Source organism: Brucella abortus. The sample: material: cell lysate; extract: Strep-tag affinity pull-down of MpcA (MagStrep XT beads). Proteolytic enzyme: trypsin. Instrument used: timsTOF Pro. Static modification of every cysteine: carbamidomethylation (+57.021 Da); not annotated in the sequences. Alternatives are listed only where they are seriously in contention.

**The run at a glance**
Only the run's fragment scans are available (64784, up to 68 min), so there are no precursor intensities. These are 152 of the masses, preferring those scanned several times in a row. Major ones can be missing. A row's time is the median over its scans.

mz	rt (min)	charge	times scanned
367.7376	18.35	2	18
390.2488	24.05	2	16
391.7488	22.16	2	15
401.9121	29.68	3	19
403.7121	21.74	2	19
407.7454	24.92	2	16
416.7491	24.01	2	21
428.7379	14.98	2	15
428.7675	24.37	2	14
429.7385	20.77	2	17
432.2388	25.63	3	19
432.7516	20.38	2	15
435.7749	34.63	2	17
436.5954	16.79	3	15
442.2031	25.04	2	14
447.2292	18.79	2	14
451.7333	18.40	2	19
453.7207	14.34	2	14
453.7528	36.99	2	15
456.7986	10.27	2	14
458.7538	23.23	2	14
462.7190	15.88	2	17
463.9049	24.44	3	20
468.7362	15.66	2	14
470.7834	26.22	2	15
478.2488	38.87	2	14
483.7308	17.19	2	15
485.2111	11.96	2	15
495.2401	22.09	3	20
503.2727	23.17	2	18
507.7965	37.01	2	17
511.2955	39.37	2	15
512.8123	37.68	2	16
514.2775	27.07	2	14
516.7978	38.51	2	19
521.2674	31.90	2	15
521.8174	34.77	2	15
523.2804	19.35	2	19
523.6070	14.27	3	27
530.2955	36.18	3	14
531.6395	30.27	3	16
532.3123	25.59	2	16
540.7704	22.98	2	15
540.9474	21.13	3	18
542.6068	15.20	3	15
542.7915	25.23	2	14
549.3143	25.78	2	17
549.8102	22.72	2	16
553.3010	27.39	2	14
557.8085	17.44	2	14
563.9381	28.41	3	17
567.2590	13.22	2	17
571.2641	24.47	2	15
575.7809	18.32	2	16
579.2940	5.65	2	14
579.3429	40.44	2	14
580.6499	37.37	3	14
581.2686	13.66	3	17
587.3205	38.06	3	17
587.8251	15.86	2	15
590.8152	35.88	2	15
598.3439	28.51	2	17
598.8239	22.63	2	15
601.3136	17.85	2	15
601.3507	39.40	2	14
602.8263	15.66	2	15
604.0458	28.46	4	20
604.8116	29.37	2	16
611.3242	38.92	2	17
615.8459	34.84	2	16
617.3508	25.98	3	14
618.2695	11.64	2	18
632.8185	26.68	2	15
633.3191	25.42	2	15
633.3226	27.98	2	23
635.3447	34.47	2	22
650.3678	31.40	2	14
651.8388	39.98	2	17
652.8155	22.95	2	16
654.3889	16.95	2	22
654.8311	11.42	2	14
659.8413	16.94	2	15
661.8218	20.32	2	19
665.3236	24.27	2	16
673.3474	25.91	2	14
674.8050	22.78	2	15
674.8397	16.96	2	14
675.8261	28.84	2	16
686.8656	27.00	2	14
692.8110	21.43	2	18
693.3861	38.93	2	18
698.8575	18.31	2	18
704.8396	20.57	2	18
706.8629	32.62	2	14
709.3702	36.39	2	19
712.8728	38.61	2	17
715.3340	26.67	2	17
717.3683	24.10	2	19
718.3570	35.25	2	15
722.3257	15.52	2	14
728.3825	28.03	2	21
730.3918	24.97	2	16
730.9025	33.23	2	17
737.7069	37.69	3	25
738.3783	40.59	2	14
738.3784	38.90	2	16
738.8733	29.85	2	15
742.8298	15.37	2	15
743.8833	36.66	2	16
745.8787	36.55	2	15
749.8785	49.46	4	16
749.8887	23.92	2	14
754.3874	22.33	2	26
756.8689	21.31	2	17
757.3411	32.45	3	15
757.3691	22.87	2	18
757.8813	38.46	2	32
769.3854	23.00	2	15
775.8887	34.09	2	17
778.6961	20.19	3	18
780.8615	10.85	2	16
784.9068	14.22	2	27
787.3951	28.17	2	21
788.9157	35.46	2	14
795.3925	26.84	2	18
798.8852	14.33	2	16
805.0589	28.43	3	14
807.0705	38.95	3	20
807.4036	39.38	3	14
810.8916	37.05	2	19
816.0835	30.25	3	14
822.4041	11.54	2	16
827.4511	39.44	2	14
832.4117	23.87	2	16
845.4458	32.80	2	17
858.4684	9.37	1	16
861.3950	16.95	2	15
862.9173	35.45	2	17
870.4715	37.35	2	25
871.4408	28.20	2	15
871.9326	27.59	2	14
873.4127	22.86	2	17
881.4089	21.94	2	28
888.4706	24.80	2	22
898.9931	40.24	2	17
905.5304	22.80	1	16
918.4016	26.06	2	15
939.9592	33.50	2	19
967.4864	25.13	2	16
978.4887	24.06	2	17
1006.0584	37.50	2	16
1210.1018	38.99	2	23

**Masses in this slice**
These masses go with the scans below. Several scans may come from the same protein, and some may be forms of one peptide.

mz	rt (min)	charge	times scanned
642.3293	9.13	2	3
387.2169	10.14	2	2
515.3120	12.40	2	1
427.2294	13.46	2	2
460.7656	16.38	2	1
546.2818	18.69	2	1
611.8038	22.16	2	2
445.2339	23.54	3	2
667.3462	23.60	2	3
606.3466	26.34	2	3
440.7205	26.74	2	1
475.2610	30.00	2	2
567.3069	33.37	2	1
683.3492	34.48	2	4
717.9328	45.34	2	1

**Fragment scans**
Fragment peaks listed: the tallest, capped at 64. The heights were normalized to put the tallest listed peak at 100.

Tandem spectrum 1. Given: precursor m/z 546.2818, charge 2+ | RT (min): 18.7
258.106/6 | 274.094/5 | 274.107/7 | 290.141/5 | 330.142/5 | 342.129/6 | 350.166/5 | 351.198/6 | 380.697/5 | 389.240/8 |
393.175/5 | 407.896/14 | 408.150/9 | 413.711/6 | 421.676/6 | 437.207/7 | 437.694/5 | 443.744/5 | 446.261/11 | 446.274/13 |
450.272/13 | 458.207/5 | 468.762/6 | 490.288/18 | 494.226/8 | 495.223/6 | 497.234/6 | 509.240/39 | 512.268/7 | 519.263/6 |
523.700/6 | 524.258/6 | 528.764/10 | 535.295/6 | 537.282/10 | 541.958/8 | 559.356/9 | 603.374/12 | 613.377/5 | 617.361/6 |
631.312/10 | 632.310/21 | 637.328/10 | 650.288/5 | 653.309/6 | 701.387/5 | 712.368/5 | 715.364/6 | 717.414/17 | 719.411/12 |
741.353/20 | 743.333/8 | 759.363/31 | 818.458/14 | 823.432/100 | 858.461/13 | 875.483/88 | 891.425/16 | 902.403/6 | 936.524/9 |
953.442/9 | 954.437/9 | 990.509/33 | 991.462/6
Best hit: TDGTNLTIEK
Assignment confidence: confident
From: Malate/L-lactate dehydrogenase family protein (BruAb2_0939, F8WJV0)
Peak annotations: 274.11: b3 | 389.24: y3 | 490.29: y4 | 537.28: p-H2O++ | 603.37: y5 | 717.41: y6 | 818.46: y7 | 858.46: y8-NH3 | 875.48: y8 | 990.51: y9

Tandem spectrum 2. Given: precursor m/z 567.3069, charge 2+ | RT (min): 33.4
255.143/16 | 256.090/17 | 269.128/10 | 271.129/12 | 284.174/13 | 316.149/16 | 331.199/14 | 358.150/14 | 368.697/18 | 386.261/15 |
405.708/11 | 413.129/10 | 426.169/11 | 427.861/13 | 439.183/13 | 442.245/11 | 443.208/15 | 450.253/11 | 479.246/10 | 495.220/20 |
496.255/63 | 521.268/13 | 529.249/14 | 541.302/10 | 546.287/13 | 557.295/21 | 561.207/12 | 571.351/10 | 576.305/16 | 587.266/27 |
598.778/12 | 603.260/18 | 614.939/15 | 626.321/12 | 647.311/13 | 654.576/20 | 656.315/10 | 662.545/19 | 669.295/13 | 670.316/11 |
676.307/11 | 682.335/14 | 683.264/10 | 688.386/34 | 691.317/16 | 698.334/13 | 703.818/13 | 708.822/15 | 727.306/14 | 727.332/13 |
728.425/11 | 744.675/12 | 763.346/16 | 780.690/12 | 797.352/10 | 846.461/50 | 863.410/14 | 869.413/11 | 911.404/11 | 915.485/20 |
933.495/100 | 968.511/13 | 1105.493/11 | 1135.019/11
Best hit: SLSASIDELAK
Assignment confidence: probable
From: RepB, replication protein RepB (BruAb2_1139, Q576C6)
Peak annotations: 316.15: internal-SID | 541.30: b6-H2O | 557.30: y5-H2O | 656.32: b7-H2O | 688.39: y6 | 846.46: y8 | 915.49: y9-H2O | 933.50: y9

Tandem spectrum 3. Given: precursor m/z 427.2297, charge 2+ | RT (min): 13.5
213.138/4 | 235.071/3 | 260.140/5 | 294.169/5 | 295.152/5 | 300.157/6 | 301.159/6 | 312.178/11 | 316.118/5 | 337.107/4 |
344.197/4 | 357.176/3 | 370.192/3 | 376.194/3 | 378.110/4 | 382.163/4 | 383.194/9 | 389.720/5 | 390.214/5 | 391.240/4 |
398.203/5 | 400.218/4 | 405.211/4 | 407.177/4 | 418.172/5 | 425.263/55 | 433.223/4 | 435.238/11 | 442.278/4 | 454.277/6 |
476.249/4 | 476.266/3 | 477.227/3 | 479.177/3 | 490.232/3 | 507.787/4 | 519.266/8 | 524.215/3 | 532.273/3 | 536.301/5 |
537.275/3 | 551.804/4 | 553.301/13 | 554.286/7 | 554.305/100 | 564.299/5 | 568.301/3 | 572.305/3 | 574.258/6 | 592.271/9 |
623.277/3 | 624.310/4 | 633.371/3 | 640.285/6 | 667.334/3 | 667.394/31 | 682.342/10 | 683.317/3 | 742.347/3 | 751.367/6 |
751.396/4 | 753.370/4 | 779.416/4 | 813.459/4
Best hit: GEIELHR
Assignment confidence: probable
From: Malate/L-lactate dehydrogenase family protein (BruAb2_0939, F8WJV0)
Peak annotations: 294.17: y2-H2O | 295.15: y2-NH3 | 300.16: b3 | 312.18: y2 | 389.72: y6-H2O++ | 425.26: y3 | 536.30: y4-H2O | 537.28: y4-NH3 | 554.31: y4 | 667.39: y5 | 779.42: y6-NH3

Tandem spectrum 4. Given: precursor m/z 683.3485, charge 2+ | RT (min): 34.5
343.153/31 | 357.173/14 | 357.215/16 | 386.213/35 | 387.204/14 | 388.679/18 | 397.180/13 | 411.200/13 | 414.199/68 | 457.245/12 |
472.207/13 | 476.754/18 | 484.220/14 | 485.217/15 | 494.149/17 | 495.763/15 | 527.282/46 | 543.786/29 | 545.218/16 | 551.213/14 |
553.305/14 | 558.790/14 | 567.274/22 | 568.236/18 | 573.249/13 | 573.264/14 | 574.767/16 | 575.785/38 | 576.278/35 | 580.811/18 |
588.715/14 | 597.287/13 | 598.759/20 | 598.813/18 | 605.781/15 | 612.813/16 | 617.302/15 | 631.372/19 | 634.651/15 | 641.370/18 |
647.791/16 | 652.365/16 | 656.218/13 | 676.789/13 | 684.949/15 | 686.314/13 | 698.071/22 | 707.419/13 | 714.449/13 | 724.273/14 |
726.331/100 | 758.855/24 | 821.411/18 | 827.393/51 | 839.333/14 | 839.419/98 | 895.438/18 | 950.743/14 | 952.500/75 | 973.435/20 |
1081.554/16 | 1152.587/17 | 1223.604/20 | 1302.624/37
Best hit: AAAAELIETDSFK
Assignment confidence: confident
From: RepB, replication protein RepB (BruAb2_1139, Q576C6)
Peak annotations: 414.20: b5 | 476.75: y8++ | 527.28: b6 | 597.29: y5 | 726.33: y6 | 821.41: y7-H2O | 839.42: y7 | 952.50: y8 | 1081.55: y9 | 1152.59: y10 | 1223.60: y11

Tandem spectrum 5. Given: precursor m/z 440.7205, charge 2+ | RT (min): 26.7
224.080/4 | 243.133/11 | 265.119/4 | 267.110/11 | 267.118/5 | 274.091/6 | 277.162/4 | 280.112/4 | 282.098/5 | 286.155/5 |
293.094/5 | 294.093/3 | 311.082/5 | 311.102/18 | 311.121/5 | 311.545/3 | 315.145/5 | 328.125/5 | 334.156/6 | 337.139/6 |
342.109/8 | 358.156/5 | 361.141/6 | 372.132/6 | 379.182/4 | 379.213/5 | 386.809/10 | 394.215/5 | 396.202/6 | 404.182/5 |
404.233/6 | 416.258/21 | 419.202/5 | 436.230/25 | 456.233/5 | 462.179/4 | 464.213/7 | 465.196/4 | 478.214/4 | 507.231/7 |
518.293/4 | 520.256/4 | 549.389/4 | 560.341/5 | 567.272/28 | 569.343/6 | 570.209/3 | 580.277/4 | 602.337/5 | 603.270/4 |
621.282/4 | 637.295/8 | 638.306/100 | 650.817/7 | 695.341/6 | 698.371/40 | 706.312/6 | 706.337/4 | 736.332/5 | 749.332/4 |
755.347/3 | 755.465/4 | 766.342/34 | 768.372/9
Best hit: LEAMGFGR
Assignment confidence: confident
From: RepB, replication protein RepB (BruAb2_1139, Q576C6)
Peak annotations: 243.13: b2 | 379.21: y3 | 419.20: y4-NH3 | 436.23: y4 | 567.27: y5 | 621.28: y6-NH3 | 638.31: y6 | 706.31: b7 | 749.33: y7-H2O

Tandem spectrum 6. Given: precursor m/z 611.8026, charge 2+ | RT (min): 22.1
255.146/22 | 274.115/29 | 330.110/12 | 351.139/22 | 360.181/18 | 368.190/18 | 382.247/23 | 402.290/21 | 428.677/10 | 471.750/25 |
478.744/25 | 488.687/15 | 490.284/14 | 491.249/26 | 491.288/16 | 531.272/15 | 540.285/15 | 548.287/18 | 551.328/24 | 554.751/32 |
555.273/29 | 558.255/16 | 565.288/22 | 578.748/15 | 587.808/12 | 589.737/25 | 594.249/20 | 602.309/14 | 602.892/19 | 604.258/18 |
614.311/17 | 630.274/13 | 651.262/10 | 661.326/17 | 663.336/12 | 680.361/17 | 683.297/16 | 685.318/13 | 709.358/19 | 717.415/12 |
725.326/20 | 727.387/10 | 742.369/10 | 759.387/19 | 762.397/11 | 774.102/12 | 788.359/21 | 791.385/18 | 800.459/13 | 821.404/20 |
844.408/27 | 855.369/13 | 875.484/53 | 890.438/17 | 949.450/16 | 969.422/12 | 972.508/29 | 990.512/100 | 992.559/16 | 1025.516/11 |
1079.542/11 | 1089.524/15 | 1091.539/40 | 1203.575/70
Relative to scan 1, the neutral mass is about 131.04 Da heavier. Shared peaks include scan 1's y4, y6, y8 and y9.
Best hit: MTDGTNLTIEK
Assignment confidence: confident
From: Malate/L-lactate dehydrogenase family protein (BruAb2_0939, F8WJV0)
Peak annotations: 330.11: b3-H2O | 490.28: y4 | 717.42: y6 | 800.46: y7-H2O | 875.48: y8 | 972.51: y9-H2O | 990.51: y9

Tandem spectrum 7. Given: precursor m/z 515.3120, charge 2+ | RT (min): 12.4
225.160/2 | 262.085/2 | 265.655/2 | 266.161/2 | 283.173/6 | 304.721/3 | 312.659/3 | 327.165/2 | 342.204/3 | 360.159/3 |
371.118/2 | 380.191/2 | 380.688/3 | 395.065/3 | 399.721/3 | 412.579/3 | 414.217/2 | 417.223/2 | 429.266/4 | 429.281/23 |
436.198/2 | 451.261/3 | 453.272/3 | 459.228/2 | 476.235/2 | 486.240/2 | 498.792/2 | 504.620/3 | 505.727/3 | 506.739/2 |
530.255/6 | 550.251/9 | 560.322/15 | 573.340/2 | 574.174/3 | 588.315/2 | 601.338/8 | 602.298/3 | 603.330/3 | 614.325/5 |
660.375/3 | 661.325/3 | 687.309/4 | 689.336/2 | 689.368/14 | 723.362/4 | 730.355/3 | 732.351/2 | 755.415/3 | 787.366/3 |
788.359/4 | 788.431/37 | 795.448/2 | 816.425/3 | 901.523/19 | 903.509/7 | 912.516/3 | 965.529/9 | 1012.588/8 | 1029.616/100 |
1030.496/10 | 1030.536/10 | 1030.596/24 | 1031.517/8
Best hit: KLVEMPGKK
Assignment confidence: confident
From: RepB, replication protein RepB (BruAb2_1139, Q576C6)
Peak annotations: 225.16: b2-NH3 | 342.20: internal-LVE | 360.16: internal-VEM | 414.22: internal-MPGK | 429.28: y4 | 451.26: y8++ | 453.27: b4-NH3 | 560.32: y5 | 573.34: a5 | 601.34: b5 | 689.37: y6 | 755.42: b7 | 788.43: y7 | 901.52: y8 | 1029.62: p

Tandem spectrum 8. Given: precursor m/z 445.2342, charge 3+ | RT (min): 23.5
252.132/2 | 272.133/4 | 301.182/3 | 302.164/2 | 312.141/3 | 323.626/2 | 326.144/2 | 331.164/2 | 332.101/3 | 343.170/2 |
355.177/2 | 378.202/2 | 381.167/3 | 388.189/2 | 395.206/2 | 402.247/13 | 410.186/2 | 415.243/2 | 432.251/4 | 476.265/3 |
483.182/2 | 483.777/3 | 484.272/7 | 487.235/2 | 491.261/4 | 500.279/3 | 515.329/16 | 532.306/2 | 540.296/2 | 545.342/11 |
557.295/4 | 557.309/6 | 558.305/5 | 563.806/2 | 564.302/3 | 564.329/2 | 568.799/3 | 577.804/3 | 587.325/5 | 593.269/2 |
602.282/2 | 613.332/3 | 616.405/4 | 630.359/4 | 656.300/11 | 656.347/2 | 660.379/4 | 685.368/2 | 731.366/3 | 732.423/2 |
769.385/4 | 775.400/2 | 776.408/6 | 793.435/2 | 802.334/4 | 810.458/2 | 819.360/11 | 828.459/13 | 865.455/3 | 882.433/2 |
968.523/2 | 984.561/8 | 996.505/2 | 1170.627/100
Best hit: YGERPTDILNR
Assignment confidence: confident
From: Protein-export membrane protein SecG (BruAb1_1143, Q57D02)
Peak annotations: 272.13: y2-NH3 | 343.17: internal-GER | 402.25: y3 | 410.19: b7++ | 483.78: y8-H2O++ | 484.27: y8-NH3++ | 515.33: y4 | 557.31: y9++ | 613.33: y5-NH3 | 630.36: y5 | 802.33: b7-NH3 | 819.36: b7 | 828.46: y7 | 984.56: y8 | 1170.63: y10

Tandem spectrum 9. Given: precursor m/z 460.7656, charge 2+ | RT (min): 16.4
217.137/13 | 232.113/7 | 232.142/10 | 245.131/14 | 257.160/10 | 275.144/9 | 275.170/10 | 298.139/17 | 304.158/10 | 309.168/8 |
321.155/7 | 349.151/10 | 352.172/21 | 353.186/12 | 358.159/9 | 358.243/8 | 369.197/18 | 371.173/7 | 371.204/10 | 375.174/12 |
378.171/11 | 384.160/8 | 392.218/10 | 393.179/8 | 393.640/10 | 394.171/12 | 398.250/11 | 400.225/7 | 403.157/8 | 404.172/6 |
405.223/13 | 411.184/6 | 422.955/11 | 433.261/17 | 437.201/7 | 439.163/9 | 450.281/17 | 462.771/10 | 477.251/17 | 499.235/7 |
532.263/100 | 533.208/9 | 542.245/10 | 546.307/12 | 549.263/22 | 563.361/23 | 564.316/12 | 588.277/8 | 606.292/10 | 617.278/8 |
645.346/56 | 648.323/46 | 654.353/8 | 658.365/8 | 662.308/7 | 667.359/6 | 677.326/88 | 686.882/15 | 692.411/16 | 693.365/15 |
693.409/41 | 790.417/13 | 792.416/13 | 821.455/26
Best hit: VEEIFRK
Assignment confidence: likely
From: Malate/L-lactate dehydrogenase family protein (BruAb2_0939, F8WJV0), if the peptide is right
Peak annotations: 358.16: b3 | 433.26: y3-NH3 | 450.28: y3 | 563.36: y4 | 692.41: y5 | 821.46: y6
Probably co-isolated: GAFIYHGR, 2+, precursor 460.74. Ions: 369.20: y3 | 532.26: y4 | 645.35: y5 | 792.42: y6

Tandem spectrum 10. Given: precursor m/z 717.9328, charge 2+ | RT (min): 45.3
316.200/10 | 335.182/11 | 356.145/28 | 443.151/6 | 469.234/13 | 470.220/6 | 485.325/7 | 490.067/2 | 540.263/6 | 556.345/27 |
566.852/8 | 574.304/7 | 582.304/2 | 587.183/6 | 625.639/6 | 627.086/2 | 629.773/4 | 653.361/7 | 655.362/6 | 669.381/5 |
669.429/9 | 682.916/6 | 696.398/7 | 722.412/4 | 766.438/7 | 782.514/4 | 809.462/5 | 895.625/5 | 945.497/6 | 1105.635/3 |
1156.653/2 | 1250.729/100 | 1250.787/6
Best hit: AIPEEILLAIGPAK
Assignment confidence: probable
From: RepB, replication protein RepB (BruAb2_1139, Q576C6)
Peak annotations: 356.15: internal-PEE | 540.26: b5 | 556.35: y6 | 653.36: b6 | 669.43: y7 | 766.44: b7 | 782.51: y8 | 1250.73: y12

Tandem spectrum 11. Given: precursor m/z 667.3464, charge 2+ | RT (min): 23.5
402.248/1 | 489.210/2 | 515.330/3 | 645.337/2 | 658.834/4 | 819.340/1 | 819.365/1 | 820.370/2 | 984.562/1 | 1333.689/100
Same neutral mass as scan 8, in a different charge state and at about the same time. Shared peaks include scan 8's b7, y3, y4 and y8.
Best hit: YGERPTDILNR
Assignment confidence: probable
From: Protein-export membrane protein SecG (BruAb1_1143, Q57D02)
Peak annotations: 402.25: y3 | 489.21: b4-NH3 | 515.33: y4 | 658.83: p-NH3++ | 819.37: b7 | 984.56: y8 | 1333.69: p

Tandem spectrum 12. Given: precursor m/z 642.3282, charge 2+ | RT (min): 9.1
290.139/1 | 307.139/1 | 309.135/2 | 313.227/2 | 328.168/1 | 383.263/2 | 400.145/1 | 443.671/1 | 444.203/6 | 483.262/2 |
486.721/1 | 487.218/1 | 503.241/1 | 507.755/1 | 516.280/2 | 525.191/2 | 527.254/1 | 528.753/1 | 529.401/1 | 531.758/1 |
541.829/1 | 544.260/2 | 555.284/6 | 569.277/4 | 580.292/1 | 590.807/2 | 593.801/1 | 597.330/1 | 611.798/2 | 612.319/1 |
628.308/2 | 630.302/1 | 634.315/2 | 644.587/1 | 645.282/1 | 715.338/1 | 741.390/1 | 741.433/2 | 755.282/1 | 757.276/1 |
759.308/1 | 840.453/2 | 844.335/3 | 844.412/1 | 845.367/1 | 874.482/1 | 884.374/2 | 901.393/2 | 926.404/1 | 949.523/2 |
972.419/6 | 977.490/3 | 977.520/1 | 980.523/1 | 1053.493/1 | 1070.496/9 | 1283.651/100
Best hit: VIVAGERDHCK
Assignment confidence: probable
From: Malate/L-lactate dehydrogenase family protein (BruAb2_0939, F8WJV0)
Peak annotations: 307.14: y2 | 383.26: b4 | 444.20: y3 | 486.72: y8++ | 527.25: y9-H2O++ | 569.28: b10++ | 715.34: y5 | 840.45: b8 | 884.37: y7-NH3 | 901.39: y7 | 949.52: a9 | 972.42: y8 | 977.52: b9 | 1053.49: y9-H2O | 1283.65: p

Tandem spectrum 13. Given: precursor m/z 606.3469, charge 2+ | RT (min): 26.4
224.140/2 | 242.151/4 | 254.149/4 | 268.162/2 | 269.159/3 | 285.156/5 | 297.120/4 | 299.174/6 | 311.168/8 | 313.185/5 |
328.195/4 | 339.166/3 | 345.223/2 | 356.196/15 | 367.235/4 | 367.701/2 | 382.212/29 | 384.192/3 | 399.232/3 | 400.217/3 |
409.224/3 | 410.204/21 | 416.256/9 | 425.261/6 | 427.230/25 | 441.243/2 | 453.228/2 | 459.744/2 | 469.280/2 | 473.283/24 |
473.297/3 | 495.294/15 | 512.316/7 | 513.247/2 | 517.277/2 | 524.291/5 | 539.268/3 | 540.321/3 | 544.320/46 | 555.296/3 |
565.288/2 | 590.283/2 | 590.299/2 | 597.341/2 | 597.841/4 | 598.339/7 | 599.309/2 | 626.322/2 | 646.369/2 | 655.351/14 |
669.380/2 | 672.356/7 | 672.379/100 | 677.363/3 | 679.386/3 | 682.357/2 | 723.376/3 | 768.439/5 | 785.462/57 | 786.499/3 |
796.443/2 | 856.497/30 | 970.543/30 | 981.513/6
Best hit: AGLNAIQAGAVAR
Assignment confidence: confident
From: Malate/L-lactate dehydrogenase family protein (BruAb2_0939, F8WJV0)
Peak annotations: 224.14: b3-H2O | 242.15: b3 | 285.16: internal-GLN | 313.19: internal-AIQ | 328.20: y3-NH3 | 339.17: b4-NH3 | 345.22: y3 | 356.20: b4 | 399.23: y4-NH3 | 409.22: b5-H2O | 410.20: b5-NH3 | 416.26: y4 | 427.23: b5 | 473.28: y5 | 512.32: a6 | 540.32: b6 | 544.32: y6 | 597.34: p-H2O++ | 597.84: p-NH3++ | 655.35: y7-NH3 | 672.38: y7 | 768.44: y8-NH3 | 785.46: y8 | 796.44: b9 | 856.50: y9 | 970.54: y10

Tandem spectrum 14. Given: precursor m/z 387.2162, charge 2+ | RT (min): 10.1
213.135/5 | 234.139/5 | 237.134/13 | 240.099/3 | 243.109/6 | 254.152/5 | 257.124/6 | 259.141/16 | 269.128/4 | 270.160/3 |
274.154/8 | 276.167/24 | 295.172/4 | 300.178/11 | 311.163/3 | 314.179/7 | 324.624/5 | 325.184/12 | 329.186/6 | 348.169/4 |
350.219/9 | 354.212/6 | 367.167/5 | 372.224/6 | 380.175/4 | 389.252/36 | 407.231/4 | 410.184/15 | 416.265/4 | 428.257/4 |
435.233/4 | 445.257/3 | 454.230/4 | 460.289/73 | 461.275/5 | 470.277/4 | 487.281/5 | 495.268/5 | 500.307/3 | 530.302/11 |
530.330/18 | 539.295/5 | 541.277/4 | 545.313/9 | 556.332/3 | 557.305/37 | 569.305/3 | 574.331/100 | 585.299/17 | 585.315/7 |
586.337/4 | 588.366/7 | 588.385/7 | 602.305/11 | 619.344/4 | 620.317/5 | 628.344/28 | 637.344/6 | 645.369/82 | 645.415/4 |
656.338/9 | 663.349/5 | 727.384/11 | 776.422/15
Best hit: GAANALTR
Assignment confidence: confident
From: Protein-export membrane protein SecG (BruAb1_1143, Q57D02)
Peak annotations: 257.12: internal-AAN | 259.14: y2-NH3 | 276.17: y2 | 314.18: y6-H2O++ | 372.22: y3-NH3 | 389.25: y3 | 460.29: y4 | 557.31: y5-NH3 | 574.33: y5 | 628.34: y6-NH3 | 645.37: y6

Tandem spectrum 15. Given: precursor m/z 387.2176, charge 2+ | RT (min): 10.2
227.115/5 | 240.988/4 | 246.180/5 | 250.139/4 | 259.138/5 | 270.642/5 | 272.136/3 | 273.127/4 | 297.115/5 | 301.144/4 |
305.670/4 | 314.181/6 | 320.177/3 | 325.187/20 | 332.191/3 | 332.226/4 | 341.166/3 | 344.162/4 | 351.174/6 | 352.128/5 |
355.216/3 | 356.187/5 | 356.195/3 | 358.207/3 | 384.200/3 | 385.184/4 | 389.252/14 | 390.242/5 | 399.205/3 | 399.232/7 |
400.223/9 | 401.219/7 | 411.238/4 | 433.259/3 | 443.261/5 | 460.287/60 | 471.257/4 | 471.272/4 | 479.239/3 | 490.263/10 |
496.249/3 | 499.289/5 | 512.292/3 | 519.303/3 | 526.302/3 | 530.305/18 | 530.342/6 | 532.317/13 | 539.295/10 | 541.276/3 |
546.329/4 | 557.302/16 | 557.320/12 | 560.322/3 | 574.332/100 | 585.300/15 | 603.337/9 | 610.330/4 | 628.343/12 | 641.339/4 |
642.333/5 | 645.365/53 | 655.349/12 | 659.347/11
Same precursor as scan 14 and at about the same time. Shared peaks include that scan's y3, y4, y5 and y6.
Best hit: GAANALTR
Assignment confidence: confident
From: Protein-export membrane protein SecG (BruAb1_1143, Q57D02)
Peak annotations: 259.14: y2-NH3 | 314.18: y6-H2O++ | 385.18: b5 | 389.25: y3 | 400.22: internal-NALT | 443.26: y4-NH3 | 460.29: y4 | 557.30: y5-NH3 | 574.33: y5 | 628.34: y6-NH3 | 645.37: y6

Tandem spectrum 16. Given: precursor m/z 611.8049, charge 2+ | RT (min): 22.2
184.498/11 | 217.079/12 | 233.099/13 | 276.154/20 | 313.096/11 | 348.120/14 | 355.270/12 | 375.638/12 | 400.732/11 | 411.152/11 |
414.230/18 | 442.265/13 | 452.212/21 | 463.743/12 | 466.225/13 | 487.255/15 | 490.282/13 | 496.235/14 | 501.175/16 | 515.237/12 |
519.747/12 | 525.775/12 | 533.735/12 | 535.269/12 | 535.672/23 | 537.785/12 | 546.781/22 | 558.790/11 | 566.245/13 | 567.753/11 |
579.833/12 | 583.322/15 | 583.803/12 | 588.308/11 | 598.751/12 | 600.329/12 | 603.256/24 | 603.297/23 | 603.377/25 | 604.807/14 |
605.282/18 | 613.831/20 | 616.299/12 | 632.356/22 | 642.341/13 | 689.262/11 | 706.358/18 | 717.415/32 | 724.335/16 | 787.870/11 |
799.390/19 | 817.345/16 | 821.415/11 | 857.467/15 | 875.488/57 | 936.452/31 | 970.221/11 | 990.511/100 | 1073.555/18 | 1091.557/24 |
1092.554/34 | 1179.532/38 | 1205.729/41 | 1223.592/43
The same precursor as scan 6 and at about the same time. Recurring here: that scan's y4, y6, y8 and y9.
Best hit: MTDGTNLTIEK
Assignment confidence: confident
From: Malate/L-lactate dehydrogenase family protein (BruAb2_0939, F8WJV0)
Peak annotations: 233.10: b2 | 276.15: y2 | 348.12: b3 | 400.73: y7-H2O++ | 442.27: internal-NLTI | 487.26: y9-NH3++ | 490.28: y4 | 603.30: p-NH3++ | 603.38: y5 | 717.42: y6 | 817.35: b8-NH3 | 857.47: y8-H2O | 875.49: y8 | 990.51: y9 | 1073.56: y10-H2O | 1091.56: y10

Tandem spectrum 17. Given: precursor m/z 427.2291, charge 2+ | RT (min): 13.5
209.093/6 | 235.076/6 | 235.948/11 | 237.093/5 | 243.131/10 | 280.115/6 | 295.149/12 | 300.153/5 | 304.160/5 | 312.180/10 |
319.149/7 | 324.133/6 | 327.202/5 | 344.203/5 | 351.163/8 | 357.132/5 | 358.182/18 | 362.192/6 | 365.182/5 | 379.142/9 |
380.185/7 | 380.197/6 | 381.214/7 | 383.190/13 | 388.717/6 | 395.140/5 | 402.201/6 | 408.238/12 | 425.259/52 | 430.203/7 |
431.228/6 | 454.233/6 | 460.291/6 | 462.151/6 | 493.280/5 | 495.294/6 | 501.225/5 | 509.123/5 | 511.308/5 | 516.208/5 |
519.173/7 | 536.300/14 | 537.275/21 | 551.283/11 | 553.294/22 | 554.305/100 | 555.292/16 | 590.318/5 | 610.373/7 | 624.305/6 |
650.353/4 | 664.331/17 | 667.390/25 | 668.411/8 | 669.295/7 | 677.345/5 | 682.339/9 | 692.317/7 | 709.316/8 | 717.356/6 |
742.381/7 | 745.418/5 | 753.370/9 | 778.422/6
Same precursor as scan 3 and at about the same time. Shared peaks include scan 3's b3, y2, y3, y4 and y5.
Best hit: GEIELHR
Assignment confidence: probable
From: Malate/L-lactate dehydrogenase family protein (BruAb2_0939, F8WJV0)
Peak annotations: 295.15: y2-NH3 | 300.15: b3 | 312.18: y2 | 408.24: y3-NH3 | 425.26: y3 | 493.28: internal-IELH | 536.30: y4-H2O | 537.28: y4-NH3 | 554.31: y4 | 650.35: y5-NH3 | 667.39: y5 | 778.42: y6-H2O

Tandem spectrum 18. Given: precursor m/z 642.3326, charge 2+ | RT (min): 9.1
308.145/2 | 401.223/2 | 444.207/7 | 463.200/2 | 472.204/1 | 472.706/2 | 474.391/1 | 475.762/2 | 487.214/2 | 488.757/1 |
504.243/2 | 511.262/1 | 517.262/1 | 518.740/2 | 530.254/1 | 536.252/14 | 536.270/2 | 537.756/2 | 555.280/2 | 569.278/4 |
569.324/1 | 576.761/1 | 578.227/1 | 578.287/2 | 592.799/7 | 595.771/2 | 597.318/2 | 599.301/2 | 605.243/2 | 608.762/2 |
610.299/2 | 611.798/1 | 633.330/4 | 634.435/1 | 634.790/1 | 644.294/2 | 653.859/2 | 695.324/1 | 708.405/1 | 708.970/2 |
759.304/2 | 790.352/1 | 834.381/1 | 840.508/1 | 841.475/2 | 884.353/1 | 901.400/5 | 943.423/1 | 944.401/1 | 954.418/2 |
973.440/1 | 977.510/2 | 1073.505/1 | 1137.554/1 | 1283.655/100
The same precursor as scan 12 and at about the same time. The peaks in common include scan 12's b9, b10++, y3 and y7.
Best hit: VIVAGERDHCK
Assignment confidence: confident
From: Malate/L-lactate dehydrogenase family protein (BruAb2_0939, F8WJV0)
Peak annotations: 444.21: y3 | 536.25: y9++ | 569.28: b10++ | 569.32: b6 | 592.80: y10++ | 633.33: p-H2O++ | 708.41: b7-NH3 | 884.35: y7-NH3 | 901.40: y7 | 954.42: y8-H2O | 977.51: b9 | 1137.55: b10 | 1283.66: p

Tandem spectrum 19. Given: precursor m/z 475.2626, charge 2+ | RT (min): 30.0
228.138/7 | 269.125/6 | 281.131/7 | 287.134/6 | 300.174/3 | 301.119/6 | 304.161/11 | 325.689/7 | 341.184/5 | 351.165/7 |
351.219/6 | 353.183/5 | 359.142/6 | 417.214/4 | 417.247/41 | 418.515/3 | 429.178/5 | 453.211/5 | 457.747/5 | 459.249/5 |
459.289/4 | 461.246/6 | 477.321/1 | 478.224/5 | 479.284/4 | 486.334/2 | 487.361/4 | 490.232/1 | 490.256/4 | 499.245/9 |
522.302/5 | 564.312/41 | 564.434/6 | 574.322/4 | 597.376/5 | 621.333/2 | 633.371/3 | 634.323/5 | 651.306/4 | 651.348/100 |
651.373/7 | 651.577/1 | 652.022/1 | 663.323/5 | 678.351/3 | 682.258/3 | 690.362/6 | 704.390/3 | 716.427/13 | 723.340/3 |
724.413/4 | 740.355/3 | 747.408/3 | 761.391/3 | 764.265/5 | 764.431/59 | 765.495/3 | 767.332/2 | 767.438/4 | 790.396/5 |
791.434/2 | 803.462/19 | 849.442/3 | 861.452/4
Best hit: ANLSFIER
Assignment confidence: probable
From: RepB, replication protein RepB (BruAb2_1139, Q576C6)
Peak annotations: 287.13: y2-NH3 | 304.16: y2 | 417.25: y3 | 564.31: y4 | 634.32: y5-NH3 | 651.35: y5 | 747.41: y6-NH3 | 764.43: y6 | 861.45: y7-NH3

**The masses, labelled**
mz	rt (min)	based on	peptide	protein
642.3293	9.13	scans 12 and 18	VIVAGERDHCK	Malate/L-lactate dehydrogenase family protein (F8WJV0)
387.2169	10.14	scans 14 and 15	GAANALTR	Protein-export membrane protein SecG (Q57D02)
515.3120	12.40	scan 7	KLVEMPGKK	RepB, replication protein RepB (Q576C6)
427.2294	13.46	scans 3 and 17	GEIELHR	Malate/L-lactate dehydrogenase family protein (F8WJV0)
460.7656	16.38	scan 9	VEEIFRK (uncertain)	Malate/L-lactate dehydrogenase family protein (F8WJV0), if the peptide is right
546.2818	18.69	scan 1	TDGTNLTIEK	Malate/L-lactate dehydrogenase family protein (F8WJV0)
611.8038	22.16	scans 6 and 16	MTDGTNLTIEK	Malate/L-lactate dehydrogenase family protein (F8WJV0)
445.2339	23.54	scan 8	YGERPTDILNR	Protein-export membrane protein SecG (Q57D02)
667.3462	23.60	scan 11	YGERPTDILNR	Protein-export membrane protein SecG (Q57D02)
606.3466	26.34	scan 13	AGLNAIQAGAVAR	Malate/L-lactate dehydrogenase family protein (F8WJV0)
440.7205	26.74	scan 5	LEAMGFGR	RepB, replication protein RepB (Q576C6)
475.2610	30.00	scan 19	ANLSFIER	RepB, replication protein RepB (Q576C6)
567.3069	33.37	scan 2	SLSASIDELAK	RepB, replication protein RepB (Q576C6)
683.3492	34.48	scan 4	AAAAELIETDSFK	RepB, replication protein RepB (Q576C6)
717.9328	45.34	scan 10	AIPEEILLAIGPAK	RepB, replication protein RepB (Q576C6)

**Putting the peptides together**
- Scans 1, 3, 6, 12, 13, 16, 17 and 18: 5 peptides of Malate/L-lactate dehydrogenase family protein (BruAb2_0939, F8WJV0). These scans cover residues 1-11, 23-46 and 188-194 of its 345 residues. Scan 9 may belong here too.
- Scans 2, 4, 5, 7, 10 and 19: 6 peptides of RepB, replication protein RepB (BruAb2_1139, Q576C6). These scans cover residues 36-46, 153-160, 167-174, 197-210 and 222-243 of its 328 residues.
- Scans 8, 11, 14 and 15: 2 peptides of Protein-export membrane protein SecG (BruAb1_1143, Q57D02). These scans cover residues 43-50 and 72-82 of its 148 residues.